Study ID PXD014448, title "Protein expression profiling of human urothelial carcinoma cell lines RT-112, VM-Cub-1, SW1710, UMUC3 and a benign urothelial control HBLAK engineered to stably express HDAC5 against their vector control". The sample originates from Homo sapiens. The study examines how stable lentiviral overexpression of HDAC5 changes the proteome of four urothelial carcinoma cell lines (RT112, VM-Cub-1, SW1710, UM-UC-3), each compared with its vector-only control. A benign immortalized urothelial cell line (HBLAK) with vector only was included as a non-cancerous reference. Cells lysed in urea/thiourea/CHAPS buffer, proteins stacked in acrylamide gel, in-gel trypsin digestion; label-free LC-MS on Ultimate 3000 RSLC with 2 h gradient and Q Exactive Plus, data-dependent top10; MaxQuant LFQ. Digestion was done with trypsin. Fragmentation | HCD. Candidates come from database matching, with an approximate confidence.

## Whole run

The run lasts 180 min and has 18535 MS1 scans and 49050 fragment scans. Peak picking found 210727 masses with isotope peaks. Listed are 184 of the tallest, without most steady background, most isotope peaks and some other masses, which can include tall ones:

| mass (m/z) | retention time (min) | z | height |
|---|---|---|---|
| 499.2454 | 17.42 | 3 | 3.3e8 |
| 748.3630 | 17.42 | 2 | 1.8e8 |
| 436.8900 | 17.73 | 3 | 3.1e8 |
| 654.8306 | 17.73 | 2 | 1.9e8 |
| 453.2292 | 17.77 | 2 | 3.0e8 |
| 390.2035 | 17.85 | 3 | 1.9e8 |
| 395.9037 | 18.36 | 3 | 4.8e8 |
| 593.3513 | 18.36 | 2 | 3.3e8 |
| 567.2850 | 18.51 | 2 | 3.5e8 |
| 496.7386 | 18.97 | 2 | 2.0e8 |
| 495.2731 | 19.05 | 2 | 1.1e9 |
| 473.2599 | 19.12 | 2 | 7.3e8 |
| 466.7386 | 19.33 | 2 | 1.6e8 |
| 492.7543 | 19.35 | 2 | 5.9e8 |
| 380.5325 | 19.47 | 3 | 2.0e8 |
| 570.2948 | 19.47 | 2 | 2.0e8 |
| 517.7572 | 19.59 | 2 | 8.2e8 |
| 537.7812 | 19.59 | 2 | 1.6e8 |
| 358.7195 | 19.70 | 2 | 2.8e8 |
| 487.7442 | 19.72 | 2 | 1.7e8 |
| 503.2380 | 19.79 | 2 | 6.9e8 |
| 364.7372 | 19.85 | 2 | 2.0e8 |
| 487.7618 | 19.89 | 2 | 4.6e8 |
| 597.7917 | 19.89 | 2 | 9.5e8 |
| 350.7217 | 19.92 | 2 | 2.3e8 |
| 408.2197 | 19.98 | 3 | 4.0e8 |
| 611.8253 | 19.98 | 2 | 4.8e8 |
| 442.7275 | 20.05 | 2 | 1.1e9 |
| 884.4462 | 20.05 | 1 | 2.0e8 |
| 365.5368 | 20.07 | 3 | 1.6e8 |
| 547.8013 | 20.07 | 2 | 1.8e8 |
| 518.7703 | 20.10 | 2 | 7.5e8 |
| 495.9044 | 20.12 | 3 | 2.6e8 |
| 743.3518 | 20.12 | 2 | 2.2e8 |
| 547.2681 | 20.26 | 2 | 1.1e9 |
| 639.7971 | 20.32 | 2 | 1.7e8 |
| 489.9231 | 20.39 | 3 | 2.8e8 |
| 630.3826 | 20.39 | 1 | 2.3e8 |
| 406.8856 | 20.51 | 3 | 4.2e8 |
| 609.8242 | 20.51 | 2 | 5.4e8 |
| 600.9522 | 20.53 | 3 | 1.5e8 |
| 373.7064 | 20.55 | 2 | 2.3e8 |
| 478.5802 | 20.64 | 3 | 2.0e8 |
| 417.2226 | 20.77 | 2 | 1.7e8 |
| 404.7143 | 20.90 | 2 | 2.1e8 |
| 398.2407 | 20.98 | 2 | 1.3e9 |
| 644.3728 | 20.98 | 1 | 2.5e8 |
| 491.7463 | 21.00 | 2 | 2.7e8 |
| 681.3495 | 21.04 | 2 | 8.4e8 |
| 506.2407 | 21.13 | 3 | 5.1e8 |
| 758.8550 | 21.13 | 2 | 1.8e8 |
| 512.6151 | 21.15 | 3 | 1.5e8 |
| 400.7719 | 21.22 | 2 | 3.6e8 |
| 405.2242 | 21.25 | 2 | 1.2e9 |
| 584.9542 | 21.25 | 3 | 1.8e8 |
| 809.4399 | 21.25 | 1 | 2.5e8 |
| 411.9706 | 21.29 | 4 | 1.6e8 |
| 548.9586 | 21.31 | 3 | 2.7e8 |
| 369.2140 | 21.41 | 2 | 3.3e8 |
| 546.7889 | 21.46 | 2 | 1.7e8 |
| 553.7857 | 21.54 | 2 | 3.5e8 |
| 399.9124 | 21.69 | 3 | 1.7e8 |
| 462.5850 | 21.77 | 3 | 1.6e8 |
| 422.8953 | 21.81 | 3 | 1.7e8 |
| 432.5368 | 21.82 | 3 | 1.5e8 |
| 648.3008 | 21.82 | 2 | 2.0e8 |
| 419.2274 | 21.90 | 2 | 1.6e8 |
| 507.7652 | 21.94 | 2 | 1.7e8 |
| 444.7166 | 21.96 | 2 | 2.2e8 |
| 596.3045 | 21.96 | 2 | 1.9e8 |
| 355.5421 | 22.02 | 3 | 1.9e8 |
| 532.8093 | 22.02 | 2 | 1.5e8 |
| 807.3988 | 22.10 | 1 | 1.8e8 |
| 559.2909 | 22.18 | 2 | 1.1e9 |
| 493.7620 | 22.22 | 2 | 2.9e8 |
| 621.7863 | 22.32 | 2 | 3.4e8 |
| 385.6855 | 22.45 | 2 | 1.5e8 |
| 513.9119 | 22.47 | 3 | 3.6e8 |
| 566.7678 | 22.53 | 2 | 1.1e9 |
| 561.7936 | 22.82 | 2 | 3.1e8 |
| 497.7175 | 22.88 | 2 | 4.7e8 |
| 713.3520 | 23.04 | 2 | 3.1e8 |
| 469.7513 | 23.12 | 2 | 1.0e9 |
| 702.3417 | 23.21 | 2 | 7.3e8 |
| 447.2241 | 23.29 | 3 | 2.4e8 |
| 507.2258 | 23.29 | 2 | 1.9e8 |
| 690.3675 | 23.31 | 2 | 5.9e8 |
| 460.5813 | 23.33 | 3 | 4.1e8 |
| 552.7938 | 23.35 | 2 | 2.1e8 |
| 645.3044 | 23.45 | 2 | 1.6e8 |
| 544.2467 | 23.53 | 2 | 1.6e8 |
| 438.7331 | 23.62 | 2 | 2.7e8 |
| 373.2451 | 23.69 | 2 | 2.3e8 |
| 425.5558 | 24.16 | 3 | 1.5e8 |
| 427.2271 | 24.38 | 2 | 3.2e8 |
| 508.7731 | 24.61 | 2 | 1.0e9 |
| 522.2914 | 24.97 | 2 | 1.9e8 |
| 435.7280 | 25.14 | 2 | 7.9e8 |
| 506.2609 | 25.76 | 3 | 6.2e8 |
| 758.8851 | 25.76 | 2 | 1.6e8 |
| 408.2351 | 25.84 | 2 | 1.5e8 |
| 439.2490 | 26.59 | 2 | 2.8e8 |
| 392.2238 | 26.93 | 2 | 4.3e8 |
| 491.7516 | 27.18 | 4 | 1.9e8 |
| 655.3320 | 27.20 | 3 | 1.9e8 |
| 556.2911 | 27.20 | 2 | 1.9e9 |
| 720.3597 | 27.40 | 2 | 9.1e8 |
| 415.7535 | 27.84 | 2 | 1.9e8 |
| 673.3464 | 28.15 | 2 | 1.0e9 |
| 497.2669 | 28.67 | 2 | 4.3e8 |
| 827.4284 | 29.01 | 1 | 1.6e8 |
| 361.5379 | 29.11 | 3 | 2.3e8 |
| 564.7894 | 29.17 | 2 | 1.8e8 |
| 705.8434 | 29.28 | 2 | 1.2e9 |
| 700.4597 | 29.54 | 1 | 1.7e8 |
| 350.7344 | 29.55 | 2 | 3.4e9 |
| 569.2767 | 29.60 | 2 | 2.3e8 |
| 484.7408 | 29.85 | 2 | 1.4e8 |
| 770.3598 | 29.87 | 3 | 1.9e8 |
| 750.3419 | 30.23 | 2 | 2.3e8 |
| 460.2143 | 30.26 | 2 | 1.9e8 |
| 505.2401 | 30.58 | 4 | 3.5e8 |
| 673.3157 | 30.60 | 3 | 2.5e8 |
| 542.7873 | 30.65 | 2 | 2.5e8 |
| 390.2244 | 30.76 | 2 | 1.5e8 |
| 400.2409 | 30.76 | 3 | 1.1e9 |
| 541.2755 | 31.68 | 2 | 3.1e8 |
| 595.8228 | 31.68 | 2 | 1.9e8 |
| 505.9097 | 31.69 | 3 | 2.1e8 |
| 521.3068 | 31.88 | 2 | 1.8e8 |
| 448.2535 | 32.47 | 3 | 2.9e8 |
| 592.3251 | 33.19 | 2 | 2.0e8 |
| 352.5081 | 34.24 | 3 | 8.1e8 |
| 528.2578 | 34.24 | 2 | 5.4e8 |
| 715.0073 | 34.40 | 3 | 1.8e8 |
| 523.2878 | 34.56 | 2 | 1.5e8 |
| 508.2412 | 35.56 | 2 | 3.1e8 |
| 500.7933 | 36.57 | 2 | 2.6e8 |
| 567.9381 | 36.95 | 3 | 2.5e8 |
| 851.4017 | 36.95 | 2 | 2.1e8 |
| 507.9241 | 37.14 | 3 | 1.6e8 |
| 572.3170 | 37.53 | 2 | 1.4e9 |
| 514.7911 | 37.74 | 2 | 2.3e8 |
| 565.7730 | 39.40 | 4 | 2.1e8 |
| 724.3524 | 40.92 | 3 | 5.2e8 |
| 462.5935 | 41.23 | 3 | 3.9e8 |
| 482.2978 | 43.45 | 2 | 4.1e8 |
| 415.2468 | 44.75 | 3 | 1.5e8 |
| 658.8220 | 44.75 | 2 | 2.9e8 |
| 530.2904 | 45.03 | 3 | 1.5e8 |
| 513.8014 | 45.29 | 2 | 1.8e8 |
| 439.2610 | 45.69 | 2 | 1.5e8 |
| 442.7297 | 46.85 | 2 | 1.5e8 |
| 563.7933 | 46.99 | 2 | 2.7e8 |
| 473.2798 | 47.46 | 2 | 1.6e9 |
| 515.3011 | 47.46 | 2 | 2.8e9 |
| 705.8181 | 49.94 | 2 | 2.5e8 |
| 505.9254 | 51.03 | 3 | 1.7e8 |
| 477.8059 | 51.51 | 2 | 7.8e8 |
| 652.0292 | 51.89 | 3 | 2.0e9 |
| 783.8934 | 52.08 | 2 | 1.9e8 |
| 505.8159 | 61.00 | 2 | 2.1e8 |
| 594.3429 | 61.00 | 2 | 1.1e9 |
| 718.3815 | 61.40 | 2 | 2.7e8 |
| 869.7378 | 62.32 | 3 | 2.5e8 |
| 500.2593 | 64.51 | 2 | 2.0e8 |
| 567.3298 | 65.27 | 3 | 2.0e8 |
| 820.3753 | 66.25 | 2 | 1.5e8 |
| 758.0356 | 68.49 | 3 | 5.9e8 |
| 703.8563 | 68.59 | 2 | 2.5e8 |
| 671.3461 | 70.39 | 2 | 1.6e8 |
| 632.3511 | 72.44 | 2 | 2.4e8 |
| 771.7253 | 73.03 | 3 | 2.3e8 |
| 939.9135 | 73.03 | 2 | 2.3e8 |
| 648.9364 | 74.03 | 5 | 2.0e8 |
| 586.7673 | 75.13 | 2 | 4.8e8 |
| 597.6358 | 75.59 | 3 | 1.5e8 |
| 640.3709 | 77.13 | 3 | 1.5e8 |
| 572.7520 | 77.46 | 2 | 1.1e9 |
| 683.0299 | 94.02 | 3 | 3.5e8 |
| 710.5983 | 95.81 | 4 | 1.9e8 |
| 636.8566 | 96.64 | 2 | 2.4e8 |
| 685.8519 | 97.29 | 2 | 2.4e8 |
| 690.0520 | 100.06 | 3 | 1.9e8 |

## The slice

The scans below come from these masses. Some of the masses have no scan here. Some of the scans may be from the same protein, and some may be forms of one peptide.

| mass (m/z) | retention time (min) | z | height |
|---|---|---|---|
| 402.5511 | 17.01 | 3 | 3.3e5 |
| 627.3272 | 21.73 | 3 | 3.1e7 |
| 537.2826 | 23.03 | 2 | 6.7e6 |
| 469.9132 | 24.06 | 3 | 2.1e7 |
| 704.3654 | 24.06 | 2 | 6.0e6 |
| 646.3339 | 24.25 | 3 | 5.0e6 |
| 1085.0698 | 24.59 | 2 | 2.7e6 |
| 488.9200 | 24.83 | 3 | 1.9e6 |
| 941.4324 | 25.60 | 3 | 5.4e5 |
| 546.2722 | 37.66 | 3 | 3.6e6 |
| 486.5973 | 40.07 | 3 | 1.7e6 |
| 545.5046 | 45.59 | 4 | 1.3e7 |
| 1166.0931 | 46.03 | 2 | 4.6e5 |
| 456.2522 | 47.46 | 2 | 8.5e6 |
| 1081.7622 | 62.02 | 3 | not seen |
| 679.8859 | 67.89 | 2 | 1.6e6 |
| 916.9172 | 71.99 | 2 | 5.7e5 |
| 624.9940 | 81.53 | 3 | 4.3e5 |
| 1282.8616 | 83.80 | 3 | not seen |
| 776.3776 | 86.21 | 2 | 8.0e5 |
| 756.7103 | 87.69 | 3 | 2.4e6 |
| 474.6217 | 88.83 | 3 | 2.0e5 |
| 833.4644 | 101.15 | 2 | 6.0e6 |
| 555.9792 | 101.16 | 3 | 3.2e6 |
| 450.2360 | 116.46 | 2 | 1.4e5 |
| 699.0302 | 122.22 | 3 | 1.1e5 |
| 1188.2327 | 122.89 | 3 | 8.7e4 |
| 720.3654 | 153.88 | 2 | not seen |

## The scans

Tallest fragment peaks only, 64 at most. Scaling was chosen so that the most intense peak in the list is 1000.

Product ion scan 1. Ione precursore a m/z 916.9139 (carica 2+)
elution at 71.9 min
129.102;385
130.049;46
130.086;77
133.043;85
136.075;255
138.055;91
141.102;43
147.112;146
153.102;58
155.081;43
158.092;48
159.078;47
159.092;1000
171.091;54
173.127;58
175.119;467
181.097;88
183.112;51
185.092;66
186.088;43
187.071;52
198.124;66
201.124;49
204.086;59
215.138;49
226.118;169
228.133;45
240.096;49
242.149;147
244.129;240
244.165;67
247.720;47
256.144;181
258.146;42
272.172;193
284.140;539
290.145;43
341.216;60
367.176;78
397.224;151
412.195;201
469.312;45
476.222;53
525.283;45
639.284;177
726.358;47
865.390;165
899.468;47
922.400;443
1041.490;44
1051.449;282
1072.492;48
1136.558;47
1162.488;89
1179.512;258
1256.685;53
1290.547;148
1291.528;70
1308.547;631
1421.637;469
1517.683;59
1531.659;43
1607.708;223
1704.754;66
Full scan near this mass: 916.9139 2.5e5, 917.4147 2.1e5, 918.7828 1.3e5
Candidate sequences:
* (+57.02)-APWIEQEGPEYWDR (80%)
* something unlisted (20%)
Fragment ions:
Y immonium	136.08
GP internal	155.08
y1-NH3	158.09
W immonium	159.09
y1	175.12
EG internal	187.07
a2	198.12
b2	226.12
PW-CO internal	256.14
PW internal	284.14
y2	290.15
PWI internal	397.22
b3	412.20
y3	476.22
b4	525.28
y4	639.28
y6	865.39
y7	922.40
y8	1051.45
y9-NH3	1162.49
y9	1179.51
y10-H2O	1290.55
y10-NH3	1291.53
y10	1308.55
y11	1421.64
y12	1607.71
y13	1704.75

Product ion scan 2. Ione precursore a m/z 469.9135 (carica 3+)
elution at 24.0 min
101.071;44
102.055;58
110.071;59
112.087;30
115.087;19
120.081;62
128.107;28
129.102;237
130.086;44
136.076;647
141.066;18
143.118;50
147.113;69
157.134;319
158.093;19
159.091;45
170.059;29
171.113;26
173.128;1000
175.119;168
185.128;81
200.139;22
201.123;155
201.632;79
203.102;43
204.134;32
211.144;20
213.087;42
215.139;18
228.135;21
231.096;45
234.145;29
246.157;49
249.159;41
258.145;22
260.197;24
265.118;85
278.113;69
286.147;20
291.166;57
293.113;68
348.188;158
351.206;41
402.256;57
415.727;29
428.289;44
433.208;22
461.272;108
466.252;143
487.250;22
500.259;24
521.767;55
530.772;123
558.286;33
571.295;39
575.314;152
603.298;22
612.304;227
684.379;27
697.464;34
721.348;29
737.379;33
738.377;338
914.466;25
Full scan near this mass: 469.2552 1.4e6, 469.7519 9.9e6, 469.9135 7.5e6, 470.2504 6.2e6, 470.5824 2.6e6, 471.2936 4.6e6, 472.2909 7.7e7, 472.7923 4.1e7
Candidate sequences:
* ALYETELADARR (99%)
Fragment ions:
E immonium	102.06
R-NH3 immonium	112.09
Y immonium	136.08
a2	157.13
y1-NH3	158.09
y1	175.12
b2	185.13
y3++	201.63
y5-NH3++	286.15
b3	348.19
y6++	351.21
y3	402.26
y7++	415.73
y8++	466.25
y4-NH3	500.26
y9-H2O++	521.77
y9++	530.77
y5-NH3	571.30
y10-H2O++	603.30
y10++	612.30
y6-NH3	684.38
y8-NH3	914.47

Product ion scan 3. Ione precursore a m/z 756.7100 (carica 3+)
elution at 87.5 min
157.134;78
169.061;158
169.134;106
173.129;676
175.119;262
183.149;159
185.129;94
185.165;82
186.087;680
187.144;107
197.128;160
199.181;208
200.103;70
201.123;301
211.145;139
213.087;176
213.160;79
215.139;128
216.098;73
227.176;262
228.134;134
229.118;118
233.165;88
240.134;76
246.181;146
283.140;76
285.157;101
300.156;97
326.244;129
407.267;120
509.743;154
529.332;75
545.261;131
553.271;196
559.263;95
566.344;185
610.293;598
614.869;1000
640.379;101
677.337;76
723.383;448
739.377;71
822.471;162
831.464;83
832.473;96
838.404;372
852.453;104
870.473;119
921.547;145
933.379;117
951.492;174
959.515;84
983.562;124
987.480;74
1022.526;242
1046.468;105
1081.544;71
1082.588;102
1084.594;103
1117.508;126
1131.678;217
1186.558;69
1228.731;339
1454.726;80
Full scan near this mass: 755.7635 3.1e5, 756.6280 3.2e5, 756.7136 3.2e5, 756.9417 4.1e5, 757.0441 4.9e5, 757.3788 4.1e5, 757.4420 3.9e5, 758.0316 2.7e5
Candidate sequences:
* SIPDGSEKGDFIALDLGGSSFR (90%)
Fragment ions:
a2	173.13
y1	175.12
b2	201.12
LGG internal	228.13
ALD internal	300.16
y5	553.27
y6	610.29
y7	723.38
y8	838.40
y9	951.49
y10	1022.53
y14	1454.73

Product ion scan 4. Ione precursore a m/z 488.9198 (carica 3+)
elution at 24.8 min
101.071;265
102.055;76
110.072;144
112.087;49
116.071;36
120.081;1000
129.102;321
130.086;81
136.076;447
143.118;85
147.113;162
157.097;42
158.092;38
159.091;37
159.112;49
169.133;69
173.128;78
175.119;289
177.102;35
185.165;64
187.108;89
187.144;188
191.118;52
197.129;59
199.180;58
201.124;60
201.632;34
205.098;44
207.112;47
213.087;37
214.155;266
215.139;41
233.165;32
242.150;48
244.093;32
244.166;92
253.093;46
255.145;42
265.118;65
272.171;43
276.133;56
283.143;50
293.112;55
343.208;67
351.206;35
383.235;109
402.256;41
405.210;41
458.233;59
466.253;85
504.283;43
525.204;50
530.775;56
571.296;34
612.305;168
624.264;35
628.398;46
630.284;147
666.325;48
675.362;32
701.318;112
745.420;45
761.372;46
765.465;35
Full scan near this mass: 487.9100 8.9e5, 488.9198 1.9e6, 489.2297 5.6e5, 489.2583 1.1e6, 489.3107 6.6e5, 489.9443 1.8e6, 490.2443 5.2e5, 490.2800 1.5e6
Against scan 2, the neutral mass is about 57.02 Da heavier. Recurring here: that scan's y1, y3, y3++, y6++, y8++, y9++ and y10++. Shifted by that mass: that scan's b2 to 242.15, b3 to 405.21.
Candidate sequences:
* (+57.02)-ALYETELADARR (70%)
* something unlisted (30%)
Fragment ions:
a1	101.07
E immonium	102.06
R-NH3 immonium	112.09
Y immonium	136.08
y1-NH3	158.09
y1	175.12
y3++	201.63
a2	214.16
b2	242.15
y6++	351.21
y3	402.26
b3	405.21
y8++	466.25
y9++	530.78
y5-NH3	571.30
y10++	612.31

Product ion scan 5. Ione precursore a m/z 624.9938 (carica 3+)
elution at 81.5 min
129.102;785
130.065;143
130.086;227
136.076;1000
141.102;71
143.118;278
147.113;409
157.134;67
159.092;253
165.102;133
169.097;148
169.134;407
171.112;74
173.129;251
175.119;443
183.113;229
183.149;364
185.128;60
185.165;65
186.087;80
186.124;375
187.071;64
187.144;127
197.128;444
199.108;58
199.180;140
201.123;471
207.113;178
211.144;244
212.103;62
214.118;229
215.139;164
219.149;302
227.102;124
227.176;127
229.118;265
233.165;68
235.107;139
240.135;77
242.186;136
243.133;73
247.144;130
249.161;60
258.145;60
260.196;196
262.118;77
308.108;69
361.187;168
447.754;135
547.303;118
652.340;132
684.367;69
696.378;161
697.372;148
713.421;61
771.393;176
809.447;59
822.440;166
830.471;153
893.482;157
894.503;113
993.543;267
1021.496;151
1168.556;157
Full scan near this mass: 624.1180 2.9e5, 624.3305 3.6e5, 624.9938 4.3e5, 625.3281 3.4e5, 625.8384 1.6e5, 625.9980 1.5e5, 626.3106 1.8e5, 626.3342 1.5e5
Candidate sequences:
* VFNVFC(+57.02)LYGNVEK(+57.02)VK (30%)
* VFNVFC(+57.02)LYGNVE(+57.02)KVK (10%)
* something unlisted (60%)
Fragment ions (top candidate):
y1-H2O	129.10
y1-NH3	130.09
Y immonium	136.08
y1	147.11
a2	219.15
b2	247.14
b3	361.19
y7	830.47
y8	993.54

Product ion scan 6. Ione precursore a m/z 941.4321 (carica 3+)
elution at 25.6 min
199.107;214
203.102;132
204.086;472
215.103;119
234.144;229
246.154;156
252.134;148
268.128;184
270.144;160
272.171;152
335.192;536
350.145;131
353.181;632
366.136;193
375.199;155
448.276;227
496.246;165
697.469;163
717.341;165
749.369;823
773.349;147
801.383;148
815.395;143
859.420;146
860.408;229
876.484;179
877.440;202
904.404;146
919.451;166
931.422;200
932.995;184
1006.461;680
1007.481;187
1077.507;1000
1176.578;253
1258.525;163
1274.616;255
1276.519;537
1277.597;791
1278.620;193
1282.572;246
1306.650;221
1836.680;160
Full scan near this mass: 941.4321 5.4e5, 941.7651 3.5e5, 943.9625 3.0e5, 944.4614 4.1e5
Candidate sequences:
* TTDEGAKNNEESPTATVAEQGEDITSK (90%)
Fragment ions:
PT internal	199.11
b2	203.10
y2	234.14
PTA-H2O internal	252.13
PTA internal	270.14
y3	335.19
y4	448.28
y7	749.37
b15++	773.35
y8-H2O	859.42
y8-NH3	860.41
y8	877.44
b9	931.42
y9	1006.46
y10	1077.51
y11	1176.58
b12-H2O	1258.53
b12	1276.52
y12	1277.60

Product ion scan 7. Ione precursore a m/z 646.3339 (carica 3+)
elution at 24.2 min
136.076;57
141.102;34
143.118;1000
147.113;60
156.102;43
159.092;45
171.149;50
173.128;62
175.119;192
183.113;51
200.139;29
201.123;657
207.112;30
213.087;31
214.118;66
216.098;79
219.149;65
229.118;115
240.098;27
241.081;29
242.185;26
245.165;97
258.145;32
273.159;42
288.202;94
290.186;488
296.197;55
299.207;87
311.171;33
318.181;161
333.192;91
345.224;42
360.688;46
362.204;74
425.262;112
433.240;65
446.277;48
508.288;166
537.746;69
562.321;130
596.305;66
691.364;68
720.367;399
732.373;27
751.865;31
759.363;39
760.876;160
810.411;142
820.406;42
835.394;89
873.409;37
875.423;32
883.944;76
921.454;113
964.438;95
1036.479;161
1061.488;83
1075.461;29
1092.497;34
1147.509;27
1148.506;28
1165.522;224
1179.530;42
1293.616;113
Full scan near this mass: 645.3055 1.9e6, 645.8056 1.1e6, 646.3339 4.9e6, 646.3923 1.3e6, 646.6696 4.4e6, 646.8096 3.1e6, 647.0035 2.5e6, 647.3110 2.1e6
Candidate sequences:
* (+57.02)-IFVGGIKEDTEEHHLR (45%)
* (+57.02)-LFVGGIKEDTEEHHLR (45%)
* something unlisted (10%)
Fragment ions (top candidate):
a1	143.12
y1	175.12
VGG internal	214.12
IK internal	242.19
KE internal	258.15
y2	288.20
a2	290.19
GIK internal	299.21
b2	318.18
y3	425.26
y4	562.32
y5	691.36
y12++	732.37
y13-H2O++	751.87
y13++	760.88
y14++	810.41
y6	820.41
y15-NH3++	875.42
y15++	883.94
y7	921.45
y8	1036.48
y9-H2O	1147.51
y9-NH3	1148.51
y9	1165.52
y10	1293.62

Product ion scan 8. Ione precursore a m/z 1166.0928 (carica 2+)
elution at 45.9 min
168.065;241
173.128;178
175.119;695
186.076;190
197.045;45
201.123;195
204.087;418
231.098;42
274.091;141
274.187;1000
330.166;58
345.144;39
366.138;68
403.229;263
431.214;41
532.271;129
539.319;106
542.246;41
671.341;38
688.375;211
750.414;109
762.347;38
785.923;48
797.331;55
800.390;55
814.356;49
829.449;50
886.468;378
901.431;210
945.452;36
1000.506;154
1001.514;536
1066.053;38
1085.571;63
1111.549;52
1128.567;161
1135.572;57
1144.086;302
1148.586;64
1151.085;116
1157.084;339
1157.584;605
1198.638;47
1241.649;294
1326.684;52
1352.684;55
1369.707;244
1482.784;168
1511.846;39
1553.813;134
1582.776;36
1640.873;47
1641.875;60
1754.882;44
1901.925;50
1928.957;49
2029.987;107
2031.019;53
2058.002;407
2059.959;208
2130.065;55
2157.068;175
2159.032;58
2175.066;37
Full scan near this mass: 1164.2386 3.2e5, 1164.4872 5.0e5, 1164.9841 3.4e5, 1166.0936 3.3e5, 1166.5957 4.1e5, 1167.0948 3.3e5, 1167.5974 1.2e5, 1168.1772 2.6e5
Candidate sequences:
* SLETENSALQLQVTEREEVR (99%)
Fragment ions:
a2	173.13
y1	175.12
b2	201.12
ET internal	231.10
y2	274.19
b3	330.17
y3	403.23
b4	431.21
y4	532.27
b5-H2O	542.25
y5-NH3	671.34
y5	688.38
y12++	750.41
y13++	785.92
y6-NH3	800.39
b8-H2O	814.36
y14++	829.45
y15++	886.47
y7-NH3	901.43
b9	945.45
y8-NH3	1000.51
y17++	1001.51
y9-NH3	1128.57
precursor-H2O++	1157.08
precursor-NH3++	1157.58
y10-NH3	1241.65
y11-NH3	1369.71
y12-NH3	1482.78
y13-NH3	1553.81
y14-NH3	1640.87
y14-NH3 isotope	1641.88
b17	1928.96
b18	2058.00
b19	2157.07

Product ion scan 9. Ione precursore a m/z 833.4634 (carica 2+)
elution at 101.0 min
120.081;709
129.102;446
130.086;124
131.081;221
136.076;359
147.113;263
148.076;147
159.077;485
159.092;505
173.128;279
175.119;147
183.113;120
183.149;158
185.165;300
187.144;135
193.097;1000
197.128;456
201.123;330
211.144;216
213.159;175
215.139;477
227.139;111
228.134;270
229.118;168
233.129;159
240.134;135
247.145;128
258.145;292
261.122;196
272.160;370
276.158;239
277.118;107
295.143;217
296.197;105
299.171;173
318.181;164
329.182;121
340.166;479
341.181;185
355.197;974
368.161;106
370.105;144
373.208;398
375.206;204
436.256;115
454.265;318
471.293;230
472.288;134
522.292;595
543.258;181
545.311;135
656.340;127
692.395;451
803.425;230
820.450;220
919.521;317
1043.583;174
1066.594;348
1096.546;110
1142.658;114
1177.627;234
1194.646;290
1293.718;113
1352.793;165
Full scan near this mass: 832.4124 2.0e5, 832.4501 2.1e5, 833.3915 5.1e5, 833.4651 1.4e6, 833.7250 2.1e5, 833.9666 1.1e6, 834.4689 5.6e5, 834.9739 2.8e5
Candidate sequences:
* SALTVQFVQGIFVEK (99%)
Fragment ions:
F immonium	120.08
y1-H2O	129.10
y1-NH3	130.09
a2	131.08
y1	147.11
b2	159.08
TV-CO internal	173.13
TV-H2O internal	183.11
LT-CO internal	187.14
LT-H2O internal	197.13
TV internal	201.12
LT internal	215.14
VQ internal	228.13
VE internal	229.12
FV internal	247.15
y2-H2O	258.15
b3	272.16
y2	276.16
QGI internal	299.17
GIF internal	318.18
TVQ internal	329.18
b4-H2O	355.20
b4	373.21
b5-H2O	454.27
y4	522.29
y6	692.40
y7-NH3	803.43
y7	820.45
y8	919.52
y9	1066.59
y10-NH3	1177.63
y10	1194.65
y11	1293.72

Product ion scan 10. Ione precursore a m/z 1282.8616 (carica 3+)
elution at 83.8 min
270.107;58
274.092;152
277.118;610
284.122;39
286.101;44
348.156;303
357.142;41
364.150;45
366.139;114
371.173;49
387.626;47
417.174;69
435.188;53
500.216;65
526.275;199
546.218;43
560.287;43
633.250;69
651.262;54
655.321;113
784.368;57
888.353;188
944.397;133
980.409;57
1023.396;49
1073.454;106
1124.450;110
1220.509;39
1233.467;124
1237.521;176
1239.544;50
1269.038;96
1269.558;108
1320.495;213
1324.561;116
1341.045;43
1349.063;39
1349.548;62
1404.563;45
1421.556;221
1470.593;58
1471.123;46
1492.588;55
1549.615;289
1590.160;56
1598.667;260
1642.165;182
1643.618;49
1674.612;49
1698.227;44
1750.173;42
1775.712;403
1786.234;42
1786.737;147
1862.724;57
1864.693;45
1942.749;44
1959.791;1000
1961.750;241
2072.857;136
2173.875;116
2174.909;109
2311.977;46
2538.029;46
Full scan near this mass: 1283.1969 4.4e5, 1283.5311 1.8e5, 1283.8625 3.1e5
Candidate sequences:
* FEASESPC(+57.02)LEC(+57.02)PEHTLPSPEGATSC(+57.02)EC(+57.02)EEGFFR (99%)
Fragment ions:
b2	277.12
PEG internal	284.12
b3	348.16
PC(+57.02)L internal	371.17
b4-H2O	417.17
b4	435.19
PC(+57.02)LE internal	500.22
y4	526.28
b5-H2O	546.22
b6-H2O	633.25
b6	651.26
y5	655.32
y6	784.37
y15++	888.35
y7	944.40
y17++	980.41
y8	1073.45
y21++	1220.51
y9	1233.47
y22++	1269.04
y10	1320.50
y23++	1349.06
y24-H2O++	1404.56
y11	1421.56
y12	1492.59
y13	1549.62
y27-NH3++	1590.16
y27++	1598.67
y28++	1642.17
y15	1775.71
y16	1862.72
y17-NH3	1942.75
y17	1959.79
y18	2072.86
y19	2173.88

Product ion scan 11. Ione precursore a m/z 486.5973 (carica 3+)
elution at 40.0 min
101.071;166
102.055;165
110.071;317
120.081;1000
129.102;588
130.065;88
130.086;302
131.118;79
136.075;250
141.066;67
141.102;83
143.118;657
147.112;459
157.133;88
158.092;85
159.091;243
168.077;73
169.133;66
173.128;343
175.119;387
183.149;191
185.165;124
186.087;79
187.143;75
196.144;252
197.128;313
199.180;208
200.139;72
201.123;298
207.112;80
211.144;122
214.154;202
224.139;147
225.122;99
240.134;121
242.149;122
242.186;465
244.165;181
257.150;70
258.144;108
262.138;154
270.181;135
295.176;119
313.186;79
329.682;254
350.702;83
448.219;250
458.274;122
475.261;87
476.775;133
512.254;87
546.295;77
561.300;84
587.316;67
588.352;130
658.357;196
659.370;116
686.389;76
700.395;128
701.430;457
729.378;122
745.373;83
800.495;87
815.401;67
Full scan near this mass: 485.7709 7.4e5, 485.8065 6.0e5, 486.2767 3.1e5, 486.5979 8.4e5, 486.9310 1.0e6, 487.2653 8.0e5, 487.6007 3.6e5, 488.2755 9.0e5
Candidate sequences:
* QGVFSSLNHIVEK (90%)
Fragment ions:
a1	101.07
E immonium	102.06
H immonium	110.07
F immonium	120.08
y1-H2O	129.10
y1-NH3	130.09
y1	147.11
a2	158.09
b2-H2O	168.08
b2	186.09
y2-H2O	258.14
y5++	313.19
y10++	587.32
b8-H2O	815.40

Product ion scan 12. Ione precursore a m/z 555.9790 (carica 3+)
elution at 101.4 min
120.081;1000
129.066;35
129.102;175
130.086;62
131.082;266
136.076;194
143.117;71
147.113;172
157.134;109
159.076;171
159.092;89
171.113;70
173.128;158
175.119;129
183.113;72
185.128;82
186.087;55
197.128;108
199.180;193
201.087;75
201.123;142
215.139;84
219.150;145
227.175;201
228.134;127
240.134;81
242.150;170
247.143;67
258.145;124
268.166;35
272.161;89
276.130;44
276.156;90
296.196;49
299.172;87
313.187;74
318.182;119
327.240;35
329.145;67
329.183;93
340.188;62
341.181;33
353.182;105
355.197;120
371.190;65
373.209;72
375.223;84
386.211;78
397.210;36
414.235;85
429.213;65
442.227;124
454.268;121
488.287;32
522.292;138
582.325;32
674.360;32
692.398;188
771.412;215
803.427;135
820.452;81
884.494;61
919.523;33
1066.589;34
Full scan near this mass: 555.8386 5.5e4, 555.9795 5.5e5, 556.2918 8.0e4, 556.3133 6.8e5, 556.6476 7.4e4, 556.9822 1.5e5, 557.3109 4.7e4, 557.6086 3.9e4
The same neutral mass as scan 9, in a different charge state and at about the same time. The peaks in common include scan 9's b4, y1, y2, y4, y6, y7, y8 and y9.
Candidate sequences:
* SALTVQFVQGIFVEK (99%)
Fragment ions:
F immonium	120.08
y1-H2O	129.10
y1-NH3	130.09
a2	131.08
GI-CO internal	143.12
y1	147.11
AL-CO internal	157.13
b2	159.08
GI internal	171.11
TV-CO internal	173.13
TV-H2O internal	183.11
AL internal	185.13
QG internal	186.09
LT-H2O internal	197.13
TV internal	201.12
LT internal	215.14
FV-CO internal	219.15
VQ internal	228.13
FV internal	247.14
y2-H2O	258.15
b3	272.16
y2	276.16
QGI internal	299.17
GIF internal	318.18
TVQ internal	329.18
b4-H2O	355.20
b4	373.21
y3	375.22
b5-H2O	454.27
y4	522.29
b6-H2O	582.33
y6	692.40
y7-NH3	803.43
y7	820.45
y8	919.52
y9	1066.59

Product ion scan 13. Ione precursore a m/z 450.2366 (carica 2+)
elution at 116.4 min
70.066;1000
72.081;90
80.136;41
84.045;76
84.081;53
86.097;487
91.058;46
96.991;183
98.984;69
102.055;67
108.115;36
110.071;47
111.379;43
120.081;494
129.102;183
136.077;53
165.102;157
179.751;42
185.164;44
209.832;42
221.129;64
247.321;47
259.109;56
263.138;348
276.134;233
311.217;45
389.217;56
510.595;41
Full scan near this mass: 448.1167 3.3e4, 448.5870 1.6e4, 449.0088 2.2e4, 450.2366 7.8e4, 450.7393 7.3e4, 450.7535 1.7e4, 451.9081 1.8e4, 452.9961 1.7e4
Candidate sequences:
* KHIEDEK isolated at M+1 (35%)
* something unlisted (65%)
Fragment ions:
E-H2O immonium	84.05
K-NH3 immonium	84.08
L/I immonium	86.10
E immonium	102.06
H immonium	110.07
y1-H2O	129.10

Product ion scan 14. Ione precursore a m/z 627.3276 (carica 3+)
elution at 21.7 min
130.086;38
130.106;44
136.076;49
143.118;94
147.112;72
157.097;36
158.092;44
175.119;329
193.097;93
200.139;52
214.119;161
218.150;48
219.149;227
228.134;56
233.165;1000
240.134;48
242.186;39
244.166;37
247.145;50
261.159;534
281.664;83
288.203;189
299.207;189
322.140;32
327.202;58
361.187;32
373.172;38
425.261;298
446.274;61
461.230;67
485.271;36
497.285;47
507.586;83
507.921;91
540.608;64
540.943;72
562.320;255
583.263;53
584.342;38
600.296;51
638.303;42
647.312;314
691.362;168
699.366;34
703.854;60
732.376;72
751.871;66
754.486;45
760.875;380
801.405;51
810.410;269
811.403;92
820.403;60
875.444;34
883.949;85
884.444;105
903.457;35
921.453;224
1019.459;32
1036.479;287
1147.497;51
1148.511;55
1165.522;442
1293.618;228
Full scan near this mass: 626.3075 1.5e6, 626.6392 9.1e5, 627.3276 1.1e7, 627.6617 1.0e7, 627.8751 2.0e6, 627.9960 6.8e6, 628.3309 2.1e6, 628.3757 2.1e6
Candidate sequences:
* IFVGGIKEDTEEHHLR (50%)
* LFVGGIKEDTEEHHLR (50%)
Fragment ions (top candidate):
VG internal	157.10
y1-NH3	158.09
y1	175.12
VGG internal	214.12
FV-CO internal	219.15
GGI internal	228.13
a2	233.17
IK internal	242.19
FV internal	247.15
b2	261.16
y4++	281.66
y2	288.20
GIK internal	299.21
VGGI internal	327.20
FVGG internal	361.19
KED internal	373.17
y3	425.26
y7++	461.23
y13+++	507.59
y13+++ isotope	507.92
y14+++	540.61
y14+++ isotope	540.94
y4	562.32
y9++	583.26
y10-H2O++	638.30
y10++	647.31
y5	691.36
y11++	703.85
y13-H2O++	751.87
y13++	760.88
y14-H2O++	801.41
y14++	810.41
y6	820.40
y15++	883.95
y15++ isotope	884.44
y7	921.45
y8-NH3	1019.46
y8	1036.48
y9	1165.52
y10	1293.62

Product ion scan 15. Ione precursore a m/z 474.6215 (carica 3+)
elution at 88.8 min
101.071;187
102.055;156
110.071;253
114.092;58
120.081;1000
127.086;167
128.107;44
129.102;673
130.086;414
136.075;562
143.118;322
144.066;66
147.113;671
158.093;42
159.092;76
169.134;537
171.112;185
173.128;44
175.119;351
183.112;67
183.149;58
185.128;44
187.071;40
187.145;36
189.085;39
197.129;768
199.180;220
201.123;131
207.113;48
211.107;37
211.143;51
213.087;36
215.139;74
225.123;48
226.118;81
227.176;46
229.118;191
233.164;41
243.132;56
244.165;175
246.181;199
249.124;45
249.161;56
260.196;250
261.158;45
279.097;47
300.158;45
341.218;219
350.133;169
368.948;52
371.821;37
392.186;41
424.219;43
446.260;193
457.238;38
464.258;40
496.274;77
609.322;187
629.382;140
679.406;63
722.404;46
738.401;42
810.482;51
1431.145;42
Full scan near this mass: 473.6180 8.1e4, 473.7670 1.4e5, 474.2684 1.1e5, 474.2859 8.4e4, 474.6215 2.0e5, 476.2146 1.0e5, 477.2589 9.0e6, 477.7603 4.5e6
Candidate sequences:
* LLFGIAQPQLPPK (90%)
Fragment ions:
Q immonium	101.07
F immonium	120.08
y1-H2O	129.10
y1-NH3	130.09
y1	147.11
y3++	171.11
a2	199.18
b2	227.18
y2	244.17
y3	341.22
y6	679.41

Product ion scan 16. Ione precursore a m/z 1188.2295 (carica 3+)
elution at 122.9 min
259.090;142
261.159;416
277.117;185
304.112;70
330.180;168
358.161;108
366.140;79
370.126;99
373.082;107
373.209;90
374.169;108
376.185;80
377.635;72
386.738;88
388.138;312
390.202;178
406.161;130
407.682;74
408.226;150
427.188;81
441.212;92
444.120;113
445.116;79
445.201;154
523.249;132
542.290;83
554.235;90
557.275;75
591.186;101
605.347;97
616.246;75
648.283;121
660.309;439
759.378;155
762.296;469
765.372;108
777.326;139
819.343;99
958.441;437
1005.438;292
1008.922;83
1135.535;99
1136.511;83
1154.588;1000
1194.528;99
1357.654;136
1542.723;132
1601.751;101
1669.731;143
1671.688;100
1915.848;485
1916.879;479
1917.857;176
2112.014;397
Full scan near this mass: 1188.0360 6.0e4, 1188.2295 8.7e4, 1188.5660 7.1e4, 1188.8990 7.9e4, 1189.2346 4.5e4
Candidate sequences:
* IFEEEEVEFISVPVPEFADSDPANIVHDFNK (90%)
Fragment ions:
EE internal	259.09
b2	261.16
FE internal	277.12
EEV internal	358.16
PEF internal	374.17
VEF internal	376.19
b3	390.20
FEE internal	406.16
y3	408.23
y4	523.25
b5	648.28
y5	660.31
y6	759.38
b6	777.33
y17++	958.44
b8	1005.44
y10	1154.59
y14	1542.72
y17	1915.85
y19	2112.01

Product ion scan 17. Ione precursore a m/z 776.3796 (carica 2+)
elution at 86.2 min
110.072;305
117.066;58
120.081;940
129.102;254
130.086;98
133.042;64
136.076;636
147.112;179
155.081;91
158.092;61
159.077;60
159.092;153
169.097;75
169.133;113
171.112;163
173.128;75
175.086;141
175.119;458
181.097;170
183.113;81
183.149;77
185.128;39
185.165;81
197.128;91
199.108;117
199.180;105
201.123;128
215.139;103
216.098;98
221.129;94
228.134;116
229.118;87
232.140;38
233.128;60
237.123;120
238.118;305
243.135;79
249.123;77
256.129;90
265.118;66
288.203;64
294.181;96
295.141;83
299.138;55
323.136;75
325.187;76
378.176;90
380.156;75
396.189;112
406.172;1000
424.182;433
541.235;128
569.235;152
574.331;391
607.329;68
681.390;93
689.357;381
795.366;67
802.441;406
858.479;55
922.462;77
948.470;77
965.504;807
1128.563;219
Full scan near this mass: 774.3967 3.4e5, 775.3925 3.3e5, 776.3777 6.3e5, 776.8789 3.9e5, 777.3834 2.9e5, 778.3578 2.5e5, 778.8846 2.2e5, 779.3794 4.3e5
Candidate sequences:
* (-17.03)-QGGPTYYIDTNALR (99%)
Fragment ions:
Y immonium	136.08
GP internal	155.08
y1-NH3	158.09
PT-CO internal	171.11
y1	175.12
PT-H2O internal	181.10
AL internal	185.13
PT internal	199.11
ID-CO internal	201.12
TN internal	216.10
ID internal	229.12
TY-CO internal	237.12
GPT-H2O internal	238.12
GPT internal	256.13
TY internal	265.12
y2	288.20
a4	295.14
b4	323.14
a5	396.19
b5-H2O	406.17
b5	424.18
b6-H2O	569.24
y5	574.33
y6	689.36
y7	802.44
y8-NH3	948.47
y8	965.50
y9	1128.56

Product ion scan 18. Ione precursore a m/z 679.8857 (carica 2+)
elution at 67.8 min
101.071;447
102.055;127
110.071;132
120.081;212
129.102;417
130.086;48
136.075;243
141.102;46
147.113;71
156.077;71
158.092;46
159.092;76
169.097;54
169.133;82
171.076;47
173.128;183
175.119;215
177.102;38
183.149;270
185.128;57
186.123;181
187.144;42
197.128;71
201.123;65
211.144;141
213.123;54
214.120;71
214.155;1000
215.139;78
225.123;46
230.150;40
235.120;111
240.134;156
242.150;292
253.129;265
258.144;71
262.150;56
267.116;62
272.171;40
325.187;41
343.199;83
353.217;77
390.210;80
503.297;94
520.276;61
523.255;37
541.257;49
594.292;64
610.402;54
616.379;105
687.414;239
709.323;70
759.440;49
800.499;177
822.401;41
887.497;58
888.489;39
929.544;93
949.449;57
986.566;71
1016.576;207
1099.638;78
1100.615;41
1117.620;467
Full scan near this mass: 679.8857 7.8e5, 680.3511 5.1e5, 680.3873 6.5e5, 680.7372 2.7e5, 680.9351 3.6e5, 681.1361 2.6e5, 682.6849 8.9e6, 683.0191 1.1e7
Candidate sequences:
* (+57.02)-ALTSEIALLQSR (60%)
* something unlisted (40%)
Fragment ions:
a1	101.07
E immonium	102.06
y1-NH3	158.09
y1	175.12
IA internal	185.13
LT-CO internal	187.14
LT-H2O internal	197.13
a2	214.16
LT internal	215.14
b2	242.15
y2	262.15
b3-H2O	325.19
b3	343.20
y3	390.21
y4	503.30
b5-H2O	541.26
y5	616.38
y6	687.41
y7	800.50
y8	929.54
y9	1016.58
y10	1117.62

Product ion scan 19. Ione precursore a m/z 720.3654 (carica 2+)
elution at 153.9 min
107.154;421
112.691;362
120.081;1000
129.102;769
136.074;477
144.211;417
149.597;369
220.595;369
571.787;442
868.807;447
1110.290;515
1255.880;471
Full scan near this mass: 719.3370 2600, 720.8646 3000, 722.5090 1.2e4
Candidate sequences:
* KKC(+57.02)TSN(+0.98)FLSPEK (55%)
* something unlisted (45%)
Fragment ions:
F immonium	120.08
y1-H2O	129.10

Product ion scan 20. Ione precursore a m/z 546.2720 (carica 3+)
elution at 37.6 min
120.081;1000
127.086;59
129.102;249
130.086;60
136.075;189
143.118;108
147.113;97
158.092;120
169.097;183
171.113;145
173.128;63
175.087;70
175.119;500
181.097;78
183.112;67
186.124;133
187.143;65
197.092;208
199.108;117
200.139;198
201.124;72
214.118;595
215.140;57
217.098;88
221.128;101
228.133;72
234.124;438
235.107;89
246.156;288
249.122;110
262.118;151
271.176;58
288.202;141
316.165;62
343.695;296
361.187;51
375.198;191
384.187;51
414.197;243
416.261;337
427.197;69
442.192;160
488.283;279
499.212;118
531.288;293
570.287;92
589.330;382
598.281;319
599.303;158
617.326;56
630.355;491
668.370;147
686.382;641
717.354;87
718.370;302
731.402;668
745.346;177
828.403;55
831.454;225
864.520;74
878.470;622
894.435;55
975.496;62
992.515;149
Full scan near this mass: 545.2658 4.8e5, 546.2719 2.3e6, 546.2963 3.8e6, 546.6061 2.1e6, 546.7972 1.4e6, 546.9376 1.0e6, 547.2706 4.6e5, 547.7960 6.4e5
Candidate sequences:
* QVFELTDQVC(+57.02)ELR (98%)
Fragment ions:
F immonium	120.08
y1-NH3	158.09
y1	175.12
a2	200.14
b2	228.13
y2-NH3	271.18
y2	288.20
b3	375.20
a5	589.33
b5	617.33
b6	718.37
Further peaks fit a co-eluting peptide: VNFTVDQIR/2 at m/z 546.30, with b2 214.12, b3 361.19, y3 416.26, y4 531.29, y5 630.36, y6 731.40, y7 878.47, y8 992.52

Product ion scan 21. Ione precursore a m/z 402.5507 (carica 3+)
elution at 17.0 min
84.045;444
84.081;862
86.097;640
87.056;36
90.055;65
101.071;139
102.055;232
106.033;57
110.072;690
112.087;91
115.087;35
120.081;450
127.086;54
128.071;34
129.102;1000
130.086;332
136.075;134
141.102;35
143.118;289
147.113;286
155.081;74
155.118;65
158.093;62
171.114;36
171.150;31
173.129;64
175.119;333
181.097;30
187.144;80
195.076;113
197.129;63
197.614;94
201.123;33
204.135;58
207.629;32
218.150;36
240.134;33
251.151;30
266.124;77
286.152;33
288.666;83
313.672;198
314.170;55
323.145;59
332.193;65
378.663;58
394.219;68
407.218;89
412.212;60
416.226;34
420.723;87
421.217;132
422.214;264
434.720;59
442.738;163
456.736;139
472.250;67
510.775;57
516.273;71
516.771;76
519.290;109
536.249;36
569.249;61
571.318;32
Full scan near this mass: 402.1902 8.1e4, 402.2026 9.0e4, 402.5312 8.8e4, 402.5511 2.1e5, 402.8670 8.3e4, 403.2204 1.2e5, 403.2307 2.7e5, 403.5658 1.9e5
Candidate sequences:
* TRRPDNTAFK (99%)
Fragment ions:
K-NH3 immonium	84.08
N immonium	87.06
R-NH3 immonium	112.09
F immonium	120.08
y1-H2O	129.10
y1-NH3	130.09
y1	147.11
b5++	313.67
b7-H2O++	412.21
b7++	421.22
b8++	456.74

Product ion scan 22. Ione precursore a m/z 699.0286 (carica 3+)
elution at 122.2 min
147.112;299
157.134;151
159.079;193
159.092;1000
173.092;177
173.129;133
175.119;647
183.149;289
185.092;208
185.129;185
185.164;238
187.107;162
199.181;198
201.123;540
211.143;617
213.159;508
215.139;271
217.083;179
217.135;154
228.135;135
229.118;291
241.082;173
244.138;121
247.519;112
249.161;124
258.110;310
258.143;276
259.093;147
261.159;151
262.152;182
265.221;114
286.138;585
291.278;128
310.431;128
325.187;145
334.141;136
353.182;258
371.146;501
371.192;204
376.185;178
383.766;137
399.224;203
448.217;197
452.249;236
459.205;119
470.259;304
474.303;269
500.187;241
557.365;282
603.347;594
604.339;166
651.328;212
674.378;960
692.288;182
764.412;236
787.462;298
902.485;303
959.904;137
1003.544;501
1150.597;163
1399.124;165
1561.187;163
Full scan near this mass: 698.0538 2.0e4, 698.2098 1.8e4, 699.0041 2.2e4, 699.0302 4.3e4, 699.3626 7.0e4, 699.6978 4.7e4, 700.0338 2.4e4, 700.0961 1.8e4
Candidate sequences:
* ADVLAFPSSGFTDLAEIVSR (99%)
Fragment ions:
a2	159.08
y1	175.12
y2-H2O	244.14
a3	258.14
y2	262.15
b3	286.14
b4	399.22
b5-H2O	452.25
b5	470.26
y4	474.30
y5	603.35
y6	674.38
y7	787.46
y8	902.49
y9	1003.54
y10	1150.60

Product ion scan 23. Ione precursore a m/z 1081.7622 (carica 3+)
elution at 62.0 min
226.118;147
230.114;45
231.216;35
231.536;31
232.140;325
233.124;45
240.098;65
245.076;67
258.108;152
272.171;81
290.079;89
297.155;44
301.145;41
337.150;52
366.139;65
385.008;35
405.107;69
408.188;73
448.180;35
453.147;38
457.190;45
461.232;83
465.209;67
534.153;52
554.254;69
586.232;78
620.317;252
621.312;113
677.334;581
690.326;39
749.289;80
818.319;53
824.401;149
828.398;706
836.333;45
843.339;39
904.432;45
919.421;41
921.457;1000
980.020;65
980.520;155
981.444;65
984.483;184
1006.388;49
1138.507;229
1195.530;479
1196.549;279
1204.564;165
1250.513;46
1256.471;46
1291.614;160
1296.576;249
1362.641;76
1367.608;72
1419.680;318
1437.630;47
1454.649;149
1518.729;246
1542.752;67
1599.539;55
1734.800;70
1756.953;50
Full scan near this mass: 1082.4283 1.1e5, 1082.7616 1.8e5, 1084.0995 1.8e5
Candidate sequences:
* EQPAGAC(+57.02)EYSYC(+57.02)EDESATGGC(+57.02)PFGPYQGR (99%)
Fragment ions:
QP internal	226.12
a2	230.11
y2	232.14
b2-H2O	240.10
ED internal	245.08
b2	258.11
C(+57.02)E internal	290.08
QPA internal	297.16
b3-H2O	337.15
C(+57.02)ED internal	405.11
b4-H2O	408.19
y8++	461.23
b5-H2O	465.21
C(+57.02)EDE internal	534.15
b6	554.25
PAGAC(+57.02)E internal	586.23
y5	620.32
y6	677.33
PFGPYQ internal	690.33
y7	824.40
b8	843.34
y8-NH3	904.43
y8	921.46
b9	1006.39
y10	1138.51
y11	1195.53
b11	1256.47
y12	1296.58
y13	1367.61
y14-NH3	1437.63
y14	1454.65

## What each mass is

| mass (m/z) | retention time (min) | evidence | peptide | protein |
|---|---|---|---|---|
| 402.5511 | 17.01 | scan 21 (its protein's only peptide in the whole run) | TRRPDNTAFK | TMEM30A (rests on one peptide) |
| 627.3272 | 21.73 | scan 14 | IFVGGIKEDTEEHHLR (I or L uncertain) | HNRNPA1 (or a close relative) |
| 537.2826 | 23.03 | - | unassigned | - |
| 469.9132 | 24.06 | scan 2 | ALYETELADARR | LMNB1 |
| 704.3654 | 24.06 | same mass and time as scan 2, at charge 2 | ALYETELADARR | LMNB1 |
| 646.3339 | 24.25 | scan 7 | (+57.02)-IFVGGIKEDTEEHHLR (I or L uncertain) | HNRNPA1 (or a close relative) |
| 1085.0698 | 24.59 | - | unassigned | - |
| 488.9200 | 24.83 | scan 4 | (+57.02)-ALYETELADARR (uncertain) | LMNB1, if the peptide is right |
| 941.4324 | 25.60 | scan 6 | TTDEGAKNNEESPTATVAEQGEDITSK | FKBP5 |
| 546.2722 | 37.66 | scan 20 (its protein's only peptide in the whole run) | QVFELTDQVC(+57.02)ELR | CARD14 (rests on one peptide) |
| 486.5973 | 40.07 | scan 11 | QGVFSSLNHIVEK | INTS3 |
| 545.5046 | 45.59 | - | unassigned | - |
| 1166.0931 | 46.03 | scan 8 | SLETENSALQLQVTEREEVR | LMNB1 |
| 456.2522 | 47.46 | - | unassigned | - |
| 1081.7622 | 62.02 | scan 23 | EQPAGAC(+57.02)EYSYC(+57.02)EDESATGGC(+57.02)PFGPYQGR | PNPLA6 |
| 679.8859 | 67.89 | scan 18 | (+57.02)-ALTSEIALLQSR (uncertain) | RPN1, if the peptide is right |
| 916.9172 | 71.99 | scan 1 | (+57.02)-APWIEQEGPEYWDR (uncertain) | HLA-B, if the peptide is right |
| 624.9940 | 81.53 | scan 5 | VFNVFC(+57.02)LYGNVEK(+57.02)VK (only a guess) | HNRNPL, if the peptide is right |
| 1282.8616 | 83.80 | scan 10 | FEASESPC(+57.02)LEC(+57.02)PEHTLPSPEGATSC(+57.02)EC(+57.02)EEGFFR | EPHA2 |
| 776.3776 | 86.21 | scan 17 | (-17.03)-QGGPTYYIDTNALR | ACTL6A |
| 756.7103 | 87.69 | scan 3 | SIPDGSEKGDFIALDLGGSSFR | HK1 |
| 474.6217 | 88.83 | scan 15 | LLFGIAQPQLPPK | PIGS |
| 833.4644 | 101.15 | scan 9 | SALTVQFVQGIFVEK | RAP1A (or a close relative) |
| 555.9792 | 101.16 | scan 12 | SALTVQFVQGIFVEK | RAP1A (or a close relative) |
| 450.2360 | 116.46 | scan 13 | KHIEDEK isolated at M+1 (only a guess) | BCKDK, if the peptide is right |
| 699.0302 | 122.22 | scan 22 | ADVLAFPSSGFTDLAEIVSR | PNPLA6 |
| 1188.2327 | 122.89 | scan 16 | IFEEEEVEFISVPVPEFADSDPANIVHDFNK | ITM2B |
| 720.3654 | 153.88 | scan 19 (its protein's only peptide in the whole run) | KKC(+57.02)TSN(+0.98)FLSPEK (uncertain) | SORT1, if the peptide is right (rests on one peptide) |

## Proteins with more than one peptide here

- Scans 2 and 8: 2 peptides of Lamin-B1 (LMNB1, P20700). These scans cover residues 52-71 and 80-91 of its 586 residues. Scan 4 may belong here too.
- Scans 22 and 23: 2 peptides of Patatin-like phospholipase domain-containing protein 6 (PNPLA6, Q8IY17). These scans cover residues 471-499 and 1281-1300 of its 1375 residues.